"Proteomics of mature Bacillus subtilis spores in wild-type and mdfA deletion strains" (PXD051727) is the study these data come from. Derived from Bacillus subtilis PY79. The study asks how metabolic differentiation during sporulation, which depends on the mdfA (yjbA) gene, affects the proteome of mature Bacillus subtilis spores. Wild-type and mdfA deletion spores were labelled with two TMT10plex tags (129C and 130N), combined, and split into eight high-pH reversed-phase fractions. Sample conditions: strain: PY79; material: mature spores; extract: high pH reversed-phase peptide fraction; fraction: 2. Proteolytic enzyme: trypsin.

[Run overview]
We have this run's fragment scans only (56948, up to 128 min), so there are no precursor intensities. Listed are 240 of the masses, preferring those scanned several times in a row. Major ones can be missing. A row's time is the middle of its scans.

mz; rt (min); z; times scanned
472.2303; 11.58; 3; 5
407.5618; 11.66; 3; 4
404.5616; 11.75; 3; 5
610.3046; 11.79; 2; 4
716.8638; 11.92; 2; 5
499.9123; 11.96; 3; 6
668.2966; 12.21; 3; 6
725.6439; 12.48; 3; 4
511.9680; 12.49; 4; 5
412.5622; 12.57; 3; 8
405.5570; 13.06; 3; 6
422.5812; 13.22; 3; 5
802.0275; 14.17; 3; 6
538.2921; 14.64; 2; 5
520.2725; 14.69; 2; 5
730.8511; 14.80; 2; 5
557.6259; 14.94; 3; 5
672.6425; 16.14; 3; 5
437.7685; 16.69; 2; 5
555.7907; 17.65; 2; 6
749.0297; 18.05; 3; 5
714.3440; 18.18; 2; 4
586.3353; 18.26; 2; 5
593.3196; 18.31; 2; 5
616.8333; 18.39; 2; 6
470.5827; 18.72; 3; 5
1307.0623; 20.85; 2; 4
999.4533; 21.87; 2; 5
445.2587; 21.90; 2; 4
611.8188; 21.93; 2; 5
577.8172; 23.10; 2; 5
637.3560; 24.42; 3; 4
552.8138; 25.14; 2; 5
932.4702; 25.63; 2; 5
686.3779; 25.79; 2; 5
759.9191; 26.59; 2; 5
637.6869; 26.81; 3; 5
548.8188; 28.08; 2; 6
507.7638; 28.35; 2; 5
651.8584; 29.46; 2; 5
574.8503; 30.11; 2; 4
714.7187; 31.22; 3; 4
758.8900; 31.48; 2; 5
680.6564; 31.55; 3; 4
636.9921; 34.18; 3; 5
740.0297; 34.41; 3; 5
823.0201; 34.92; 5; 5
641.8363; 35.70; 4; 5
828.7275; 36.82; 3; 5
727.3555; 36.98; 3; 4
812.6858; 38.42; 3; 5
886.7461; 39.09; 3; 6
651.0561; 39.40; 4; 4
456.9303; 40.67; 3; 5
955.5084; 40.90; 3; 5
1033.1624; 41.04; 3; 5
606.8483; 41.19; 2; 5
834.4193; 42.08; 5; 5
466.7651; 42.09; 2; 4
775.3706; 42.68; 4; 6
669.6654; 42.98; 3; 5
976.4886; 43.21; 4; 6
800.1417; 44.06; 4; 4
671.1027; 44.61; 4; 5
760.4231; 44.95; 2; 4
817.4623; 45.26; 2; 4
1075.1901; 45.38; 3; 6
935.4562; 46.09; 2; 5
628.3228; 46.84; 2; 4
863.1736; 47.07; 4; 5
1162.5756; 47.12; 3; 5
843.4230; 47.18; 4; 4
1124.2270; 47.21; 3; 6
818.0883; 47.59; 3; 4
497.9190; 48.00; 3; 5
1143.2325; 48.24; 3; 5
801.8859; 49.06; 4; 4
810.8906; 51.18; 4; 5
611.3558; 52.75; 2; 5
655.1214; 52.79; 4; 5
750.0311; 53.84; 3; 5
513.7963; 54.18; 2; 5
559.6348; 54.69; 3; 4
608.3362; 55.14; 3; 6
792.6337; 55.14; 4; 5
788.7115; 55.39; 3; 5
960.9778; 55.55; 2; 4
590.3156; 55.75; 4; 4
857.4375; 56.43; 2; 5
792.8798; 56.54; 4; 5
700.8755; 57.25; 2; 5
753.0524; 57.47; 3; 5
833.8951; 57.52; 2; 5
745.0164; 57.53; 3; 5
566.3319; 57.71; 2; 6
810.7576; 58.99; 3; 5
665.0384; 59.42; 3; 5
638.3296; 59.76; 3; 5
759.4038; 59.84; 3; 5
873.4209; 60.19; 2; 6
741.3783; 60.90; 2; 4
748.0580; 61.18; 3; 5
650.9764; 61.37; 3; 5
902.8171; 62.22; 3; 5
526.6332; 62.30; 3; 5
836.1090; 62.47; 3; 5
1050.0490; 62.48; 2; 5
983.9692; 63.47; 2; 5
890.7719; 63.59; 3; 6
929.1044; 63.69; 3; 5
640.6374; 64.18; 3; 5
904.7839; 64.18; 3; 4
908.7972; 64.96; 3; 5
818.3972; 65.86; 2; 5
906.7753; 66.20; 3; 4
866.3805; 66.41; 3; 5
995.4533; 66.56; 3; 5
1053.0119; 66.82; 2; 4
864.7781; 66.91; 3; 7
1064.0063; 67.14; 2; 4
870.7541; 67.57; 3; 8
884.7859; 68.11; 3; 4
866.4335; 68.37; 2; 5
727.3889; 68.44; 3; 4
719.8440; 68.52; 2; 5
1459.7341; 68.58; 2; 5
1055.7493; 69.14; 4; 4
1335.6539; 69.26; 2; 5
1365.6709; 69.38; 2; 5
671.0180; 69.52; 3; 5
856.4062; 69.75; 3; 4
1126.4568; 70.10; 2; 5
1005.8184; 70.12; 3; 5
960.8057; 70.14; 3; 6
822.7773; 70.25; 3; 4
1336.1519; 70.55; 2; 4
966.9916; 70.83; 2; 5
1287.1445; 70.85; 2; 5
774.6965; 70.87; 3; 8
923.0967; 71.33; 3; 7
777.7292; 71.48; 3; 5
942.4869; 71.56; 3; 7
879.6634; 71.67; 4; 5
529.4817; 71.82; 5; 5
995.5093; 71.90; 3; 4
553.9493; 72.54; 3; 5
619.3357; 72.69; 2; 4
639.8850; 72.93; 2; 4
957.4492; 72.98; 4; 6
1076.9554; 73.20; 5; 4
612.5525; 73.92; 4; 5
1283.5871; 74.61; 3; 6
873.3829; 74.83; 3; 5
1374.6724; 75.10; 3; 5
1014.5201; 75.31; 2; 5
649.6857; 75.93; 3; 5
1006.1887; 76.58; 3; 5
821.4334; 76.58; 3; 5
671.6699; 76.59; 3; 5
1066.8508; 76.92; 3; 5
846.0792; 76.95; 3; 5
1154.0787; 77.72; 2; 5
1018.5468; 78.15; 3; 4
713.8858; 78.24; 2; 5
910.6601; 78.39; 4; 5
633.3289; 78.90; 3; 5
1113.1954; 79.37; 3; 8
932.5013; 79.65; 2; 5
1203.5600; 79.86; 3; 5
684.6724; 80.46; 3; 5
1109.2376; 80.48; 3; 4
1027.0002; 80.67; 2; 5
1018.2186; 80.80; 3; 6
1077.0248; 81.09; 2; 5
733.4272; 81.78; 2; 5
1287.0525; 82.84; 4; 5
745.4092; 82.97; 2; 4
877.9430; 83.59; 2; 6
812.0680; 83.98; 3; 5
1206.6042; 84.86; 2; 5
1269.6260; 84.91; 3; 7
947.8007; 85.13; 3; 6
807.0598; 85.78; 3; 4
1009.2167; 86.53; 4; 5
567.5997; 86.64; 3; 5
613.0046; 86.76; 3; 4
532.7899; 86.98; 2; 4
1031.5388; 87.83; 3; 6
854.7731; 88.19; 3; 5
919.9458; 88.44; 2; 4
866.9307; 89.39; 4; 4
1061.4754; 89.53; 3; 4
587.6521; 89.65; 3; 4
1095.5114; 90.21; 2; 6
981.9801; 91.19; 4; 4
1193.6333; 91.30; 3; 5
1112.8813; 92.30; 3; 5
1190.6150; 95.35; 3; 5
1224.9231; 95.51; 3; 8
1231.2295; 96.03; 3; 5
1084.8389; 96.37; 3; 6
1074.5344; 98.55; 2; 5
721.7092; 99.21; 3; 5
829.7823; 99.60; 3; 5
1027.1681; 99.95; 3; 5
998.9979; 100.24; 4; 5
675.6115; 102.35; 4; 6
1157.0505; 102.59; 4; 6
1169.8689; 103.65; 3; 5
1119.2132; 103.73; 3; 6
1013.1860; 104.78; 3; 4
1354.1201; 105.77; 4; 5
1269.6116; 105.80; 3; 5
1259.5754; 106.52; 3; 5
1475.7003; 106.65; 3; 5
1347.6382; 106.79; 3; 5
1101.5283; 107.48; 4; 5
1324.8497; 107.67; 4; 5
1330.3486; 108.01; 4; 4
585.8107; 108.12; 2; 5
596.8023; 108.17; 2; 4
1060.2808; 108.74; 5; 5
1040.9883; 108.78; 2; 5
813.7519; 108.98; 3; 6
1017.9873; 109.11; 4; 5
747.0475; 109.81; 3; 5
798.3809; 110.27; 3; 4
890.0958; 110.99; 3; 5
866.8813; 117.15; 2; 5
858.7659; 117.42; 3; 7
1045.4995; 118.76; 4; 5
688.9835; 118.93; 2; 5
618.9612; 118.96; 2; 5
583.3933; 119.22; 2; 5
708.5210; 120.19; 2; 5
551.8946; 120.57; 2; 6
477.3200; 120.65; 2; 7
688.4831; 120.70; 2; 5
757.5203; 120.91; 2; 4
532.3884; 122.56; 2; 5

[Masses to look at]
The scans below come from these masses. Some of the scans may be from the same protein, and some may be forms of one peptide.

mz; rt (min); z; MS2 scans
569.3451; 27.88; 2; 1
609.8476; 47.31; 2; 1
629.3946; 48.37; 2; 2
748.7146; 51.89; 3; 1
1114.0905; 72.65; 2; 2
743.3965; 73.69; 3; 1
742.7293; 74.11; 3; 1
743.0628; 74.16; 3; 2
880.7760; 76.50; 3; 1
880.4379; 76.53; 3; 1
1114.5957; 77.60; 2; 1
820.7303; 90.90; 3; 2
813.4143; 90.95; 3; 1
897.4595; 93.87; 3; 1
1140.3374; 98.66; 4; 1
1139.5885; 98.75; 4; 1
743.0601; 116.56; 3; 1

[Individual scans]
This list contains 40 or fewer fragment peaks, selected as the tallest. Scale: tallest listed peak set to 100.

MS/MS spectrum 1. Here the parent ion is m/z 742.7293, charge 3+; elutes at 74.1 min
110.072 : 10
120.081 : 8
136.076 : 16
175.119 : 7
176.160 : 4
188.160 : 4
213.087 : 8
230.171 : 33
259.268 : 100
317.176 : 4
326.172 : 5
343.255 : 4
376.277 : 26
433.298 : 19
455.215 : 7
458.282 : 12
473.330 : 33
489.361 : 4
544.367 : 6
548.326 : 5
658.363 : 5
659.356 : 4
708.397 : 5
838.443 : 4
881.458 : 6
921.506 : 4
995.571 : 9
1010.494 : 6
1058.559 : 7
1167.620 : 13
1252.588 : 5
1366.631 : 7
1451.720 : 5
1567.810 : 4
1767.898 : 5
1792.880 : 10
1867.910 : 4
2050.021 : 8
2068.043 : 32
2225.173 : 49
Fragment ions: 175.119 [y1], 230.171 [whole tag], 458.282 [b2], 659.356 [y6], 881.458 [b7-H2O]
Peptide matches:
1. (+229.16)-DLPDGATIILTNNVAEQGR - 0.60
Protein: Methionine-binding lipoprotein MetQ (metQ, O32167), if the peptide is right

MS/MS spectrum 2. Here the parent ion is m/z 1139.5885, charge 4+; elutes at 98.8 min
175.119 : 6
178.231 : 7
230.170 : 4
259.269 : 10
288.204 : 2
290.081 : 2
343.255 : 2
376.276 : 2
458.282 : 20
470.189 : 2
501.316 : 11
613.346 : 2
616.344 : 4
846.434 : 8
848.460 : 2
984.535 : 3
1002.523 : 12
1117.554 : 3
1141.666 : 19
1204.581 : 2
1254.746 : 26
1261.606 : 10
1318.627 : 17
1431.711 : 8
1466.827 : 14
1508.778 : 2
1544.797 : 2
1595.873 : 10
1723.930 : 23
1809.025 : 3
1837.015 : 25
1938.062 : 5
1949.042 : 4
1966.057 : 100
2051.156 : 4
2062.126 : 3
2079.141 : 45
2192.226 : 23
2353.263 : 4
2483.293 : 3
Fragment ions: 175.119 [y1], 230.170 [whole tag], 288.204 [y2], 290.081 [internal C(+57.02)E], 343.255 [b1], 458.282 [b2], 470.189 [internal PDEQ], 501.316 [y4], 616.344 [y5], 846.434 [y7], 1002.523 [y9], 1117.554 [y10], 1141.666 [b6], 1204.581 [y11], 1254.746 [b7], 1261.606 [y12], 1318.627 [y13], 1431.711 [y14], 1466.827 [b9], 1544.797 [y15], 1595.873 [b10], 1723.930 [b11], 1809.025 [a12], 1837.015 [b12], 1938.062 [a13], 1949.042 [b13-NH3], 1966.057 [b13], 2051.156 [a14], 2062.126 [b14-NH3], 2079.141 [b14], 2192.226 [b15]
Peptide matches:
1. (+229.16)-LDPNK(+229.16)DLPDEQLEILC(+57.02)ESGTDAVIIGGSDGVTEDNVLR - 0.99
Protein: Heptaprenylglyceryl phosphate synthase (pcrB, O34790)

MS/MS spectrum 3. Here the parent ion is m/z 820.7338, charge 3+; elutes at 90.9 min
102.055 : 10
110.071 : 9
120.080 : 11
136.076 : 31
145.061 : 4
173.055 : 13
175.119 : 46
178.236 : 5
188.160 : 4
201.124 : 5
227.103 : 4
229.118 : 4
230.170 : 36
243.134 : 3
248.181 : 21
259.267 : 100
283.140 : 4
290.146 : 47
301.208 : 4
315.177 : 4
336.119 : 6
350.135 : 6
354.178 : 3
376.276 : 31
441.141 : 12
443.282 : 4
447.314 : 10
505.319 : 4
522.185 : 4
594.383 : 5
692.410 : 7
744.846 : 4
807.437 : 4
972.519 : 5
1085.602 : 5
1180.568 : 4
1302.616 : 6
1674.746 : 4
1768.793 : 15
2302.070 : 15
Fragment ions: 102.055 [imm(E)], 136.076 [imm(Y)], 175.119 [y1], 230.170 [whole tag], 301.208 [b1], 443.282 [b3], 692.410 [y6], 744.846 [y13++], 807.437 [y7], 972.519 [b8], 1180.568 [b10], 1674.746 [y15], 1768.793 [b15]
Peptide matches:
1. (+229.16)-AAALTEADADLNMDDIVAYAR with a sodium ion in place of a proton (+21.982 Da); the site is not settled - 0.40
Protein: Heptaprenylglyceryl phosphate synthase (pcrB, O34790), if the peptide is right

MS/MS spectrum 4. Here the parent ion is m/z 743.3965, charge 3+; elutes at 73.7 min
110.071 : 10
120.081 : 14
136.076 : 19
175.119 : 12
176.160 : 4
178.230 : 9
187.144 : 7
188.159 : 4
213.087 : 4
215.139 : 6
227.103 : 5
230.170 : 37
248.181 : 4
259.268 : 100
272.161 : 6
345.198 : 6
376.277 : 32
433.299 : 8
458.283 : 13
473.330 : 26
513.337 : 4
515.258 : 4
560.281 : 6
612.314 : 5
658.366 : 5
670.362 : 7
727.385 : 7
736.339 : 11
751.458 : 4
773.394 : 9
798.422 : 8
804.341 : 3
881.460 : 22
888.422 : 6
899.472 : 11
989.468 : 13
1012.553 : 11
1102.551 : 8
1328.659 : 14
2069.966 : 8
Fragment ions: 175.119 [y1], 230.170 [whole tag], 345.198 [b1], 458.283 [b2], 560.281 [y5], 670.362 [b4], 727.385 [b5], 773.394 [y7], 798.422 [b6], 881.460 [b7-H2O], 888.422 [y8], 899.472 [b7], 989.468 [y9], 1012.553 [b8], 1102.551 [y10]
Peptide matches:
1. (+229.16)-DLPDGATIILTN(+0.98)NVAEQGR at M+1 - 0.90
Protein: Methionine-binding lipoprotein MetQ (metQ, O32167)

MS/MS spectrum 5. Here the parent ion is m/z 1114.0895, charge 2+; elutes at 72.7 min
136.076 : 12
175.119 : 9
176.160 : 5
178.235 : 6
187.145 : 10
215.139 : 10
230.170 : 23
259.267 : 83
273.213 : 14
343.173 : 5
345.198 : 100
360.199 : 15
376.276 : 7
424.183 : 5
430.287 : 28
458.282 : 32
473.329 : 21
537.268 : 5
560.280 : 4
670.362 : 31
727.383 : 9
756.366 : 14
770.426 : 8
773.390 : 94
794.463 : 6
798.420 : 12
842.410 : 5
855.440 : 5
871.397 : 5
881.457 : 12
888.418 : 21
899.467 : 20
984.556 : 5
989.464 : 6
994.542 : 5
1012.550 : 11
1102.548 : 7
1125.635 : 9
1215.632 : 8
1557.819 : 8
Fragment ions: 175.119 [y1], 187.145 [internal TI-CO], 215.139 [internal TI], 230.170 [whole tag], 343.173 [y3-NH3], 345.198 [b1], 360.199 [y3], 430.287 [a2], 458.282 [b2], 560.280 [y5], 670.362 [b4], 727.383 [b5], 756.366 [y7-NH3], 770.426 [a6], 773.390 [y7], 798.420 [b6], 871.397 [y8-NH3], 881.457 [b7-H2O], 888.418 [y8], 899.467 [b7], 984.556 [a8], 989.464 [y9], 994.542 [b8-H2O], 1012.550 [b8], 1102.548 [y10], 1125.635 [b9], 1215.632 [y11], 1557.819 [y15]
Peptide matches:
1. (+229.16)-DLPDGATIILTN(+0.98)NVAEQGR - 0.98
Protein: Methionine-binding lipoprotein MetQ (metQ, O32167)

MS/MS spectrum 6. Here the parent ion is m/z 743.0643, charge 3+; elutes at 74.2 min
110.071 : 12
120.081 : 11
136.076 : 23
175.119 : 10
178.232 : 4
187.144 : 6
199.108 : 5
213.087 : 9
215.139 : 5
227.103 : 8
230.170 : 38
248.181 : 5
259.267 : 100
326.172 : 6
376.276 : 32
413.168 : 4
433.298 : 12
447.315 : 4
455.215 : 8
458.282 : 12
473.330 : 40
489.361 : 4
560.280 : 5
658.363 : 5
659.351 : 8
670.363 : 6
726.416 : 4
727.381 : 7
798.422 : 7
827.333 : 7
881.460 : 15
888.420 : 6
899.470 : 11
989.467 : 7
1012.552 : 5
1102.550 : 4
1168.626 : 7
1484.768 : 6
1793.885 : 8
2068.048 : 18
Same neutral mass as scan 5, at another charge, but 2 min later. A modification may sit on another residue here, which would move the fragments between the two sites. Shared peaks include that scan's b6, b7, b8, y1, y5, y8, y9 and y10.
Fragment ions: 175.119 [y1], 230.170 [whole tag], 326.172 [internal LPD], 458.282 [b2], 560.280 [y5], 659.351 [y6], 670.363 [b4], 727.381 [b5], 798.422 [b6], 881.460 [b7-H2O], 888.420 [y8], 899.470 [b7], 989.467 [y9], 1012.552 [b8], 1102.550 [y10]
Peptide matches:
1. (+229.16)-DLPDGATIILTNN(+0.98)VAEQGR - 0.65
2. (+229.16)-DLPDGATIILTN(+0.98)NVAEQGR - 0.35
Protein: Methionine-binding lipoprotein MetQ (metQ, O32167)

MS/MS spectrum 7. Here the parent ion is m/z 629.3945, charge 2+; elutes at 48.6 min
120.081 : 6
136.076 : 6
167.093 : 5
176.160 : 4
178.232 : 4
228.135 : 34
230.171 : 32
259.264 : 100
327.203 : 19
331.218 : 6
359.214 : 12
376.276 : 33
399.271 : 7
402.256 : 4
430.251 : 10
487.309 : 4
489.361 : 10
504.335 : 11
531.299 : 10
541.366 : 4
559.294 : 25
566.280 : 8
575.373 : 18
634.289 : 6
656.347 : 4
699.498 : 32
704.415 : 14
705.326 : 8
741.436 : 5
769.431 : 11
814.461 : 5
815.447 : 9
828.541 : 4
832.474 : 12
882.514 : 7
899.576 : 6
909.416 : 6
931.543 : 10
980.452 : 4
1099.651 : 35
Fragment ions: 230.171 [whole tag], 331.218 [a1], 359.214 [b1], 376.276 [y1], 402.256 [a2], 430.251 [b2], 489.361 [y2], 531.299 [a3], 559.294 [b3], 656.347 [b4], 699.498 [y4], 741.436 [a5], 769.431 [b5], 828.541 [y5], 882.514 [b6], 899.576 [y6]
Peptide matches:
1. (+229.16)-EAEPLLK(+229.16) - 0.99
Protein: Methionine-binding lipoprotein MetQ (metQ, O32167)

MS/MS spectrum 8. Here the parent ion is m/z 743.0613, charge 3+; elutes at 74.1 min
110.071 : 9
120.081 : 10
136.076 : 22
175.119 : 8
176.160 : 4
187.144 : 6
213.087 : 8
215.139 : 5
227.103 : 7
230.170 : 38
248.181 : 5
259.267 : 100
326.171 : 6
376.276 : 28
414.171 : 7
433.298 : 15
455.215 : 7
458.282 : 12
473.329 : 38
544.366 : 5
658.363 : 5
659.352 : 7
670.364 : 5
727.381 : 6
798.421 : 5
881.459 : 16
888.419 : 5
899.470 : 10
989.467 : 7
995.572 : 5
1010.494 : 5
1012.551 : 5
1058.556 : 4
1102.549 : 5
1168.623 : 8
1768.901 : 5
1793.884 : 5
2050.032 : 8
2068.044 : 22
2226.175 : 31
The same neutral mass as scan 5, in a different charge state. A modification may sit on another residue here, which would move the fragments between the two sites. Shared peaks include that scan's b5, b6, b7, b8, y1, y8, y9 and y10.
Fragment ions: 175.119 [y1], 230.170 [whole tag], 458.282 [b2], 659.352 [y6], 670.364 [b4], 727.381 [b5], 798.421 [b6], 881.459 [b7-H2O], 888.419 [y8], 899.470 [b7], 989.467 [y9], 1012.551 [b8], 1102.549 [y10]
Peptide matches:
1. (+229.16)-DLPDGATIILTNN(+0.98)VAEQGR - 0.65
2. (+229.16)-DLPDGATIILTN(+0.98)NVAEQGR - 0.30
Protein: Methionine-binding lipoprotein MetQ (metQ, O32167)

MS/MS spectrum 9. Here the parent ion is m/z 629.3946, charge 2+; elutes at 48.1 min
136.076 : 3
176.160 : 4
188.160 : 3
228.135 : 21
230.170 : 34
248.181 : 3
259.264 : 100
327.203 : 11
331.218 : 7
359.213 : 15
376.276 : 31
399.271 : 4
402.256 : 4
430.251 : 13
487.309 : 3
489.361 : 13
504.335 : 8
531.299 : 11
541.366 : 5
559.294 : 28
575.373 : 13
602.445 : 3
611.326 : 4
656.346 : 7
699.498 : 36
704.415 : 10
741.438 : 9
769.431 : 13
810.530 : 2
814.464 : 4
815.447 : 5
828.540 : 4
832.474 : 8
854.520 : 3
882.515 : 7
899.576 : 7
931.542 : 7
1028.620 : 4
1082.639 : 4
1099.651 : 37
The same precursor as scan 7. The peaks in common include scan 7's b4, b5, b6, y1, y2, y4, y5 and y6.
Fragment ions: 230.170 [whole tag], 331.218 [a1], 359.213 [b1], 376.276 [y1], 402.256 [a2], 430.251 [b2], 489.361 [y2], 531.299 [a3], 559.294 [b3], 602.445 [y3], 656.346 [b4], 699.498 [y4], 741.438 [a5], 769.431 [b5], 810.530 [y5-H2O], 828.540 [y5], 854.520 [a6], 882.515 [b6], 899.576 [y6]
Peptide matches:
1. (+229.16)-EAEPLLK(+229.16) - 0.99
Protein: Methionine-binding lipoprotein MetQ (metQ, O32167)

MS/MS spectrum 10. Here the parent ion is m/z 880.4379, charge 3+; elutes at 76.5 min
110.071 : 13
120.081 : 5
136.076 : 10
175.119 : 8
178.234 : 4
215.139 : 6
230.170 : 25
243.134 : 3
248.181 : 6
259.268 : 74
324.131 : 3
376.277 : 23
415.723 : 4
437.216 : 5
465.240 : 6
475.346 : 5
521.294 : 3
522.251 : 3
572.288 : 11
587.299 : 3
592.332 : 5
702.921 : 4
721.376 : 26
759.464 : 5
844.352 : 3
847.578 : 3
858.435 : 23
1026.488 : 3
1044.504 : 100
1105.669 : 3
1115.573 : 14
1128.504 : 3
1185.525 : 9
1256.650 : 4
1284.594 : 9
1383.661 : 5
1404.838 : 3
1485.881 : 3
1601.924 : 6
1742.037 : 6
Fragment ions: 110.071 [imm(H)], 120.081 [imm(F)], 136.076 [imm(Y)], 175.119 [y1], 230.170 [whole tag], 324.131 [internal HAD], 437.216 [y3], 465.240 [b6++], 521.294 [b2], 572.288 [b8++], 592.332 [b3], 721.376 [b4], 844.352 [y6], 858.435 [b5], 1026.488 [b7-H2O], 1044.504 [b7], 1128.504 [y9], 1185.525 [y10], 1256.650 [b9], 1284.594 [y11], 1383.661 [y12]
Peptide matches:
1. (+229.16)-QYAEHADVIVVGNAVYEDFDR - 0.99
Protein: Heptaprenylglyceryl phosphate synthase (pcrB, O34790)

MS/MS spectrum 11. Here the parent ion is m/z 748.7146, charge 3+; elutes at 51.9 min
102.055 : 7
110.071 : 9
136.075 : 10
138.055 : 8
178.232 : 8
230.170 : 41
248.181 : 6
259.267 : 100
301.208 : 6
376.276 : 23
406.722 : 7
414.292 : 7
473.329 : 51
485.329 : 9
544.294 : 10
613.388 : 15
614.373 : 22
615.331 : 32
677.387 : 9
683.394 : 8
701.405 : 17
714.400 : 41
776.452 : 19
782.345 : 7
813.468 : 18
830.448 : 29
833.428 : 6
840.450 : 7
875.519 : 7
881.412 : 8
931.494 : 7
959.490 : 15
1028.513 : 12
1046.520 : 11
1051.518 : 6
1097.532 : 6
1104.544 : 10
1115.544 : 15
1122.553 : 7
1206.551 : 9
Fragment ions: 102.055 [imm(E)], 136.075 [imm(Y)], 230.170 [whole tag], 301.208 [b1], 376.276 [y1], 414.292 [b2], 473.329 [y2], 485.329 [b3], 613.388 [y4-CH4SO], 614.373 [b4], 677.387 [y4], 683.394 [b5-H2O], 701.405 [b5], 776.452 [y5-CH4SO], 830.448 [b6], 840.450 [y5], 875.519 [y6-CH4SO], 931.494 [a7], 959.490 [b7], 1028.513 [b8-H2O], 1046.520 [b8], 1206.551 [b9]
Peptide matches:
1. (+229.16)-AIAESEESC(+57.02)VVYGM(+15.99)PK(+229.16) - 0.99
Protein: Protein-glutamate methylesterase/protein-glutamine glutaminase (cheB, Q05522)

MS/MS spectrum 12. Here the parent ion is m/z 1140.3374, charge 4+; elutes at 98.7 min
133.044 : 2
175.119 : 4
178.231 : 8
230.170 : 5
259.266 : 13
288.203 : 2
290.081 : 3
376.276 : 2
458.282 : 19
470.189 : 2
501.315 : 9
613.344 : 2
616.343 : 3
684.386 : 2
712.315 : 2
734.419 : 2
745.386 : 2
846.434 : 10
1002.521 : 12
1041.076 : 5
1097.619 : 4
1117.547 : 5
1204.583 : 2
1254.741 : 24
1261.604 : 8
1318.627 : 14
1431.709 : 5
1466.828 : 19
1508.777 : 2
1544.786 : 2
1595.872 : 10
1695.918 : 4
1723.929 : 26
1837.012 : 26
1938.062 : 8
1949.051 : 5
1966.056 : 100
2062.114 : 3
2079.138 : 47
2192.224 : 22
Fragment ions: 133.044 [imm(C(cam))], 175.119 [y1], 230.170 [whole tag], 288.203 [y2], 290.081 [internal C(+57.02)E], 458.282 [b2], 470.189 [internal PDEQ], 501.315 [y4], 616.343 [y5], 684.386 [internal DPNK(+229.16)], 712.315 [internal PDEQLE], 745.386 [y6], 846.434 [y7], 1002.521 [y9], 1117.547 [y10], 1204.583 [y11], 1254.741 [b7], 1261.604 [y12], 1318.627 [y13], 1431.709 [y14], 1466.828 [b9], 1544.786 [y15], 1595.872 [b10], 1723.929 [b11], 1837.012 [b12], 1938.062 [a13], 1966.056 [b13], 2062.114 [b14-NH3], 2079.138 [b14], 2192.224 [b15]
Peptide matches:
1. (+229.16)-LDPNK(+229.16)DLPDEQLEILC(+57.02)ESGTDAVIIGGSDGVTEDNVLR at M+3 - 0.99
Protein: Heptaprenylglyceryl phosphate synthase (pcrB, O34790)

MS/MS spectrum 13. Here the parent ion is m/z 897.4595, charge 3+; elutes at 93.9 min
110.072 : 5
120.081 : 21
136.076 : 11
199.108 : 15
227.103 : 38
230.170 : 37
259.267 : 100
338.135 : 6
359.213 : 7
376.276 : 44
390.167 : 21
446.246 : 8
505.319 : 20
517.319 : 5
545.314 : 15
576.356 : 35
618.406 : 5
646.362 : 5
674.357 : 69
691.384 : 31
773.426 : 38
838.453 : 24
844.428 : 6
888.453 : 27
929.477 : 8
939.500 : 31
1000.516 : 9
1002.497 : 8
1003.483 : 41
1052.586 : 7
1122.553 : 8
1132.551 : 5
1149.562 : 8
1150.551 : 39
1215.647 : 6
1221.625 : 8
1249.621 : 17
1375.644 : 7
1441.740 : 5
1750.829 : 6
Fragment ions: none
Peptide matches: no confident match

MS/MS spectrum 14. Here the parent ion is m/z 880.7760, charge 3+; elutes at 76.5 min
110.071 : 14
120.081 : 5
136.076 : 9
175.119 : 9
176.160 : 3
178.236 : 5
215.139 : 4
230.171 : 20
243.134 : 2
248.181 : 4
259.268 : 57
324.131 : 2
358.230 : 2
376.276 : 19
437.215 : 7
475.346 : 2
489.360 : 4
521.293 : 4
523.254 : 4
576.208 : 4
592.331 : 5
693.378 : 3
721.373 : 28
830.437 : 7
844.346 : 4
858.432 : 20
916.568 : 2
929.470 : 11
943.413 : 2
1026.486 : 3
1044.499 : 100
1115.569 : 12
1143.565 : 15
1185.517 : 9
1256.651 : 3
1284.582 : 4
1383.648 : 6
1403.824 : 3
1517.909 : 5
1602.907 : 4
Fragment ions: 110.071 [imm(H)], 120.081 [imm(F)], 136.076 [imm(Y)], 175.119 [y1], 230.171 [whole tag], 324.131 [internal HAD], 358.230 [b1], 437.215 [y3], 521.293 [b2], 592.331 [b3], 693.378 [a4], 721.373 [b4], 830.437 [a5], 844.346 [y6], 858.432 [b5], 929.470 [b6], 943.413 [y7], 1026.486 [b7-H2O], 1044.499 [b7], 1115.569 [a8], 1143.565 [b8], 1185.517 [y10], 1256.651 [b9], 1284.582 [y11], 1383.648 [y12]
Peptide matches:
1. (+229.16)-QYAEHADVIVVGNAVYEDFDR at M+1 - 0.99
Protein: Heptaprenylglyceryl phosphate synthase (pcrB, O34790)

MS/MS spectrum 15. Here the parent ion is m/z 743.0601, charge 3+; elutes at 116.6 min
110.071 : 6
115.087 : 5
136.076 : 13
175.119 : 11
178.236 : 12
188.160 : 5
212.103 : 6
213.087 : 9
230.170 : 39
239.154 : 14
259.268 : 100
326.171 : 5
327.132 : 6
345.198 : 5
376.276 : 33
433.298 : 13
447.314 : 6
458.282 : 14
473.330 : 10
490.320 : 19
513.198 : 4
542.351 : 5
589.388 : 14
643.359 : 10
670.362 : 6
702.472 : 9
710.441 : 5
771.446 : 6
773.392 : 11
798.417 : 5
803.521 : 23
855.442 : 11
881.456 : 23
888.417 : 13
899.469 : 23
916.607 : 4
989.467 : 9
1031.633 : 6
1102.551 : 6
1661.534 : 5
Same neutral mass as scan 5, in a different charge state, but 44 min later. The peaks in common include scan 5's b4, b6, b7, y1, y7, y8, y9 and y10.
Fragment ions: 175.119 [y1], 230.170 [whole tag], 326.171 [internal LPD], 345.198 [b1], 458.282 [b2], 670.362 [b4], 773.392 [y7], 798.417 [b6], 881.456 [b7-H2O], 888.417 [y8], 899.469 [b7], 989.467 [y9], 1102.551 [y10]
Peptide matches:
1. (+229.16)-DLPDGATIILTN(+0.98)NVAEQGR - 0.95
Protein: Methionine-binding lipoprotein MetQ (metQ, O32167)

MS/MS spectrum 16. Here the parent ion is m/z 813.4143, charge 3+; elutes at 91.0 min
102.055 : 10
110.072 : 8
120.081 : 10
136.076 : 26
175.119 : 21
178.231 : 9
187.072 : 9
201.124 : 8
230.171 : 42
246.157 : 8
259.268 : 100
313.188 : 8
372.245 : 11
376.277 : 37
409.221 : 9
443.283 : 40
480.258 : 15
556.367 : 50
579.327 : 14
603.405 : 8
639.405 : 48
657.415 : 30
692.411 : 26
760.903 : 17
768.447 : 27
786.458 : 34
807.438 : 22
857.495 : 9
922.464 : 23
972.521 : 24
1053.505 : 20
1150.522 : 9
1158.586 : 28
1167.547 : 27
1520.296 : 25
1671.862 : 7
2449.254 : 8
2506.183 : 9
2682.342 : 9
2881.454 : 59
Fragment ions: 102.055 [imm(E)], 136.076 [imm(Y)], 175.119 [y1], 187.072 [internal AD], 230.171 [whole tag], 246.157 [y2], 372.245 [b2], 409.221 [y3], 443.283 [b3], 480.258 [y4], 556.367 [b4], 579.327 [y5], 639.405 [b5-H2O], 657.415 [b5], 692.411 [y6], 768.447 [b6-H2O], 786.458 [b6], 807.438 [y7], 857.495 [b7], 922.464 [y8], 972.521 [b8], 1053.505 [y9], 1150.522 [y10-NH3], 1158.586 [b10], 1167.547 [y10]
Peptide matches:
1. (+229.16)-AAALTEADADLNMDDIVAYAR - 0.90
Protein: Heptaprenylglyceryl phosphate synthase (pcrB, O34790)

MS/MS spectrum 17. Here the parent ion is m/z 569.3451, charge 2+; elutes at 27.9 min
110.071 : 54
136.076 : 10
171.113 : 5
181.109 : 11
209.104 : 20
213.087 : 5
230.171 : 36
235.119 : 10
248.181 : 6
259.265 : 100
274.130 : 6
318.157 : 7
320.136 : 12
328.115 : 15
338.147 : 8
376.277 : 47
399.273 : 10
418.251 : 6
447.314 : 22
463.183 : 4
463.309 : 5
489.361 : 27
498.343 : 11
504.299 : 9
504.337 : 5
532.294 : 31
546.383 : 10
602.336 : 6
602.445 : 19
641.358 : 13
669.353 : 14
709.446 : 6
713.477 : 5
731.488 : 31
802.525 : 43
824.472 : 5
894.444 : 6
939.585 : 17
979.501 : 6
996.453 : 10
Fragment ions: 110.071 [imm(H)], 171.113 [a2], 230.171 [whole tag], 318.157 [b3-H2O], 320.136 [internal HAE-H2O], 338.147 [internal HAE], 376.277 [y1], 489.361 [y2], 602.445 [y3], 713.477 [y4-H2O], 731.488 [y4], 802.525 [y5], 939.585 [y6]
Peptide matches:
1. TPHAEILK(+229.16) - 0.99
Protein: Methionine-binding lipoprotein MetQ (metQ, O32167)

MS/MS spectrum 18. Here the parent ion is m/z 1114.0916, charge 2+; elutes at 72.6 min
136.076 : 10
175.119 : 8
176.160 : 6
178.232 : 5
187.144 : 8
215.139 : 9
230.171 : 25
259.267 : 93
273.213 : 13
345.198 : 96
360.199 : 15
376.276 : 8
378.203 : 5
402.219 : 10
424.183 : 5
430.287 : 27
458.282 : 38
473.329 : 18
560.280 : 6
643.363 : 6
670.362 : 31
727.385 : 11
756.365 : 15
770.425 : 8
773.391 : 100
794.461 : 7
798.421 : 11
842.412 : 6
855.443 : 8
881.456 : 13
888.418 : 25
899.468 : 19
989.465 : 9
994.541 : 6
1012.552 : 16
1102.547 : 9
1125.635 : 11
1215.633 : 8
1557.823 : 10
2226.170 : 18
The same precursor as scan 5 and at about the same time. Shared peaks include that scan's y3, y5, y7, y8, y9, y10, y11 and y15.
Fragment ions: 175.119 [y1], 187.144 [internal TI-CO], 215.139 [internal TI], 230.171 [whole tag], 345.198 [b1], 360.199 [y3], 430.287 [a2], 458.282 [b2], 560.280 [y5], 670.362 [b4], 727.385 [b5], 756.365 [y7-NH3], 770.425 [a6], 773.391 [y7], 798.421 [b6], 881.456 [b7-H2O], 888.418 [y8], 899.468 [b7], 989.465 [y9], 994.541 [b8-H2O], 1012.552 [b8], 1102.547 [y10], 1125.635 [b9], 1215.633 [y11], 1557.823 [y15]
Peptide matches:
1. (+229.16)-DLPDGATIILTN(+0.98)NVAEQGR - 0.99
Protein: Methionine-binding lipoprotein MetQ (metQ, O32167)

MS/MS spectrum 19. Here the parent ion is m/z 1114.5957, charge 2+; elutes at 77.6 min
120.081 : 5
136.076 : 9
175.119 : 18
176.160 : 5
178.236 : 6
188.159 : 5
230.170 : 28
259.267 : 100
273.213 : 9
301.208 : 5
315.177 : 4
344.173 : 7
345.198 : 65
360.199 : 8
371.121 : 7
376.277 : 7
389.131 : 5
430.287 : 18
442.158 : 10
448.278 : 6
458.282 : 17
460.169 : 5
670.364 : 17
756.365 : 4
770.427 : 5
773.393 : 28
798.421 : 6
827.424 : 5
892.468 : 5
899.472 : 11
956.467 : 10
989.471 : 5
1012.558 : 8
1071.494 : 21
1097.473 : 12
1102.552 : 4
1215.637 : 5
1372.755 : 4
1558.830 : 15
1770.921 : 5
Fragment ions: 175.119 [y1], 230.170 [whole tag], 345.198 [b1], 360.199 [y3], 430.287 [a2], 458.282 [b2], 670.364 [b4], 756.365 [y7-NH3], 770.427 [a6], 773.393 [y7], 798.421 [b6], 899.472 [b7], 989.471 [y9], 1012.558 [b8], 1102.552 [y10], 1215.637 [y11]
Peptide matches:
1. (+229.16)-DLPDGATIILTN(+0.98)NVAEQGR at M+1 - 0.90
Protein: Methionine-binding lipoprotein MetQ (metQ, O32167)

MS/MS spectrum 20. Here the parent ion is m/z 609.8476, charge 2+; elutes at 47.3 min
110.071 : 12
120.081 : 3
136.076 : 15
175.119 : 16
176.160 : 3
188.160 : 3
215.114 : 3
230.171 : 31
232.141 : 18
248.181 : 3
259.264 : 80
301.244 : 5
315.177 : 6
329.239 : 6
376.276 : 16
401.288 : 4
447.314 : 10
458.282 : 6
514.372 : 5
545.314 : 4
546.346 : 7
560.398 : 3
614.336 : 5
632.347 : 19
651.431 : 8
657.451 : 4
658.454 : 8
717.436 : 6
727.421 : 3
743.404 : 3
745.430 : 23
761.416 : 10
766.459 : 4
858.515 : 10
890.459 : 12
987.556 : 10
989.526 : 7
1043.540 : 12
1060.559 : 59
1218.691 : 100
Fragment ions: 175.119 [y1], 215.114 [y2-NH3], 230.171 [whole tag], 232.141 [y2], 301.244 [a1], 329.239 [b1], 458.282 [b2], 545.314 [b3], 614.336 [b4-H2O], 632.347 [b4], 717.436 [a5], 727.421 [b5-H2O], 743.404 [y7-H2O], 745.430 [b5], 761.416 [y7], 858.515 [b6], 890.459 [y8], 987.556 [b7], 1218.691 [parent]
Peptide matches:
1. (+229.16)-VESSLLEGR - 0.99
Protein: Spore germination protein B1 (gerBA, P39569)

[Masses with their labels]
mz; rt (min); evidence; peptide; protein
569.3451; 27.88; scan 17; TPHAEILK(+229.16); metQ
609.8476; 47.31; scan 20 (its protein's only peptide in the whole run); (+229.16)-VESSLLEGR; gerBA (rests on one peptide)
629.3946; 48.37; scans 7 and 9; (+229.16)-EAEPLLK(+229.16); metQ
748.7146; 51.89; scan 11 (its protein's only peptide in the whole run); (+229.16)-AIAESEESC(+57.02)VVYGM(+15.99)PK(+229.16); cheB (rests on one peptide)
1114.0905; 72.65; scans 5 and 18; (+229.16)-DLPDGATIILTN(+0.98)NVAEQGR; metQ
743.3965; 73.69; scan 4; (+229.16)-DLPDGATIILTN(+0.98)NVAEQGR at M+1; metQ
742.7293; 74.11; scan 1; (+229.16)-DLPDGATIILTNNVAEQGR (uncertain); metQ, if the peptide is right
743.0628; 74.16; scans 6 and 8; (+229.16)-DLPDGATIILTNN(+0.98)VAEQGR (site uncertain); metQ
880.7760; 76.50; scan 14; (+229.16)-QYAEHADVIVVGNAVYEDFDR at M+1; pcrB
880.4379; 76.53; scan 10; (+229.16)-QYAEHADVIVVGNAVYEDFDR; pcrB
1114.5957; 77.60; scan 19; (+229.16)-DLPDGATIILTN(+0.98)NVAEQGR at M+1; metQ
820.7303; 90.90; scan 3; (+229.16)-AAALTEADADLNMDDIVAYAR plus a sodium ion in place of a proton (+21.982 Da), site not determined (only a guess); pcrB, if the peptide is right
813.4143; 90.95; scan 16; (+229.16)-AAALTEADADLNMDDIVAYAR; pcrB
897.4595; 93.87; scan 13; unassigned; -
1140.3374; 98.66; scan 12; (+229.16)-LDPNK(+229.16)DLPDEQLEILC(+57.02)ESGTDAVIIGGSDGVTEDNVLR at M+3; pcrB
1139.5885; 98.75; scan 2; (+229.16)-LDPNK(+229.16)DLPDEQLEILC(+57.02)ESGTDAVIIGGSDGVTEDNVLR; pcrB
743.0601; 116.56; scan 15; (+229.16)-DLPDGATIILTN(+0.98)NVAEQGR; metQ

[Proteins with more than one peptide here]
- Scans 2, 10, 12, 14 and 16: 3 peptides of Heptaprenylglyceryl phosphate synthase (pcrB, O34790). These scans cover residues 13-50, 127-147 and 197-217 of its 228 residues. Scan 3 may belong here too.
- Scans 4, 5, 6, 7, 8, 9, 15, 17, 18 and 19: 3 peptides of Methionine-binding lipoprotein MetQ (metQ, O32167). These scans cover residues 40-54 and 126-144 of its 274 residues. Scan 1 may belong here too.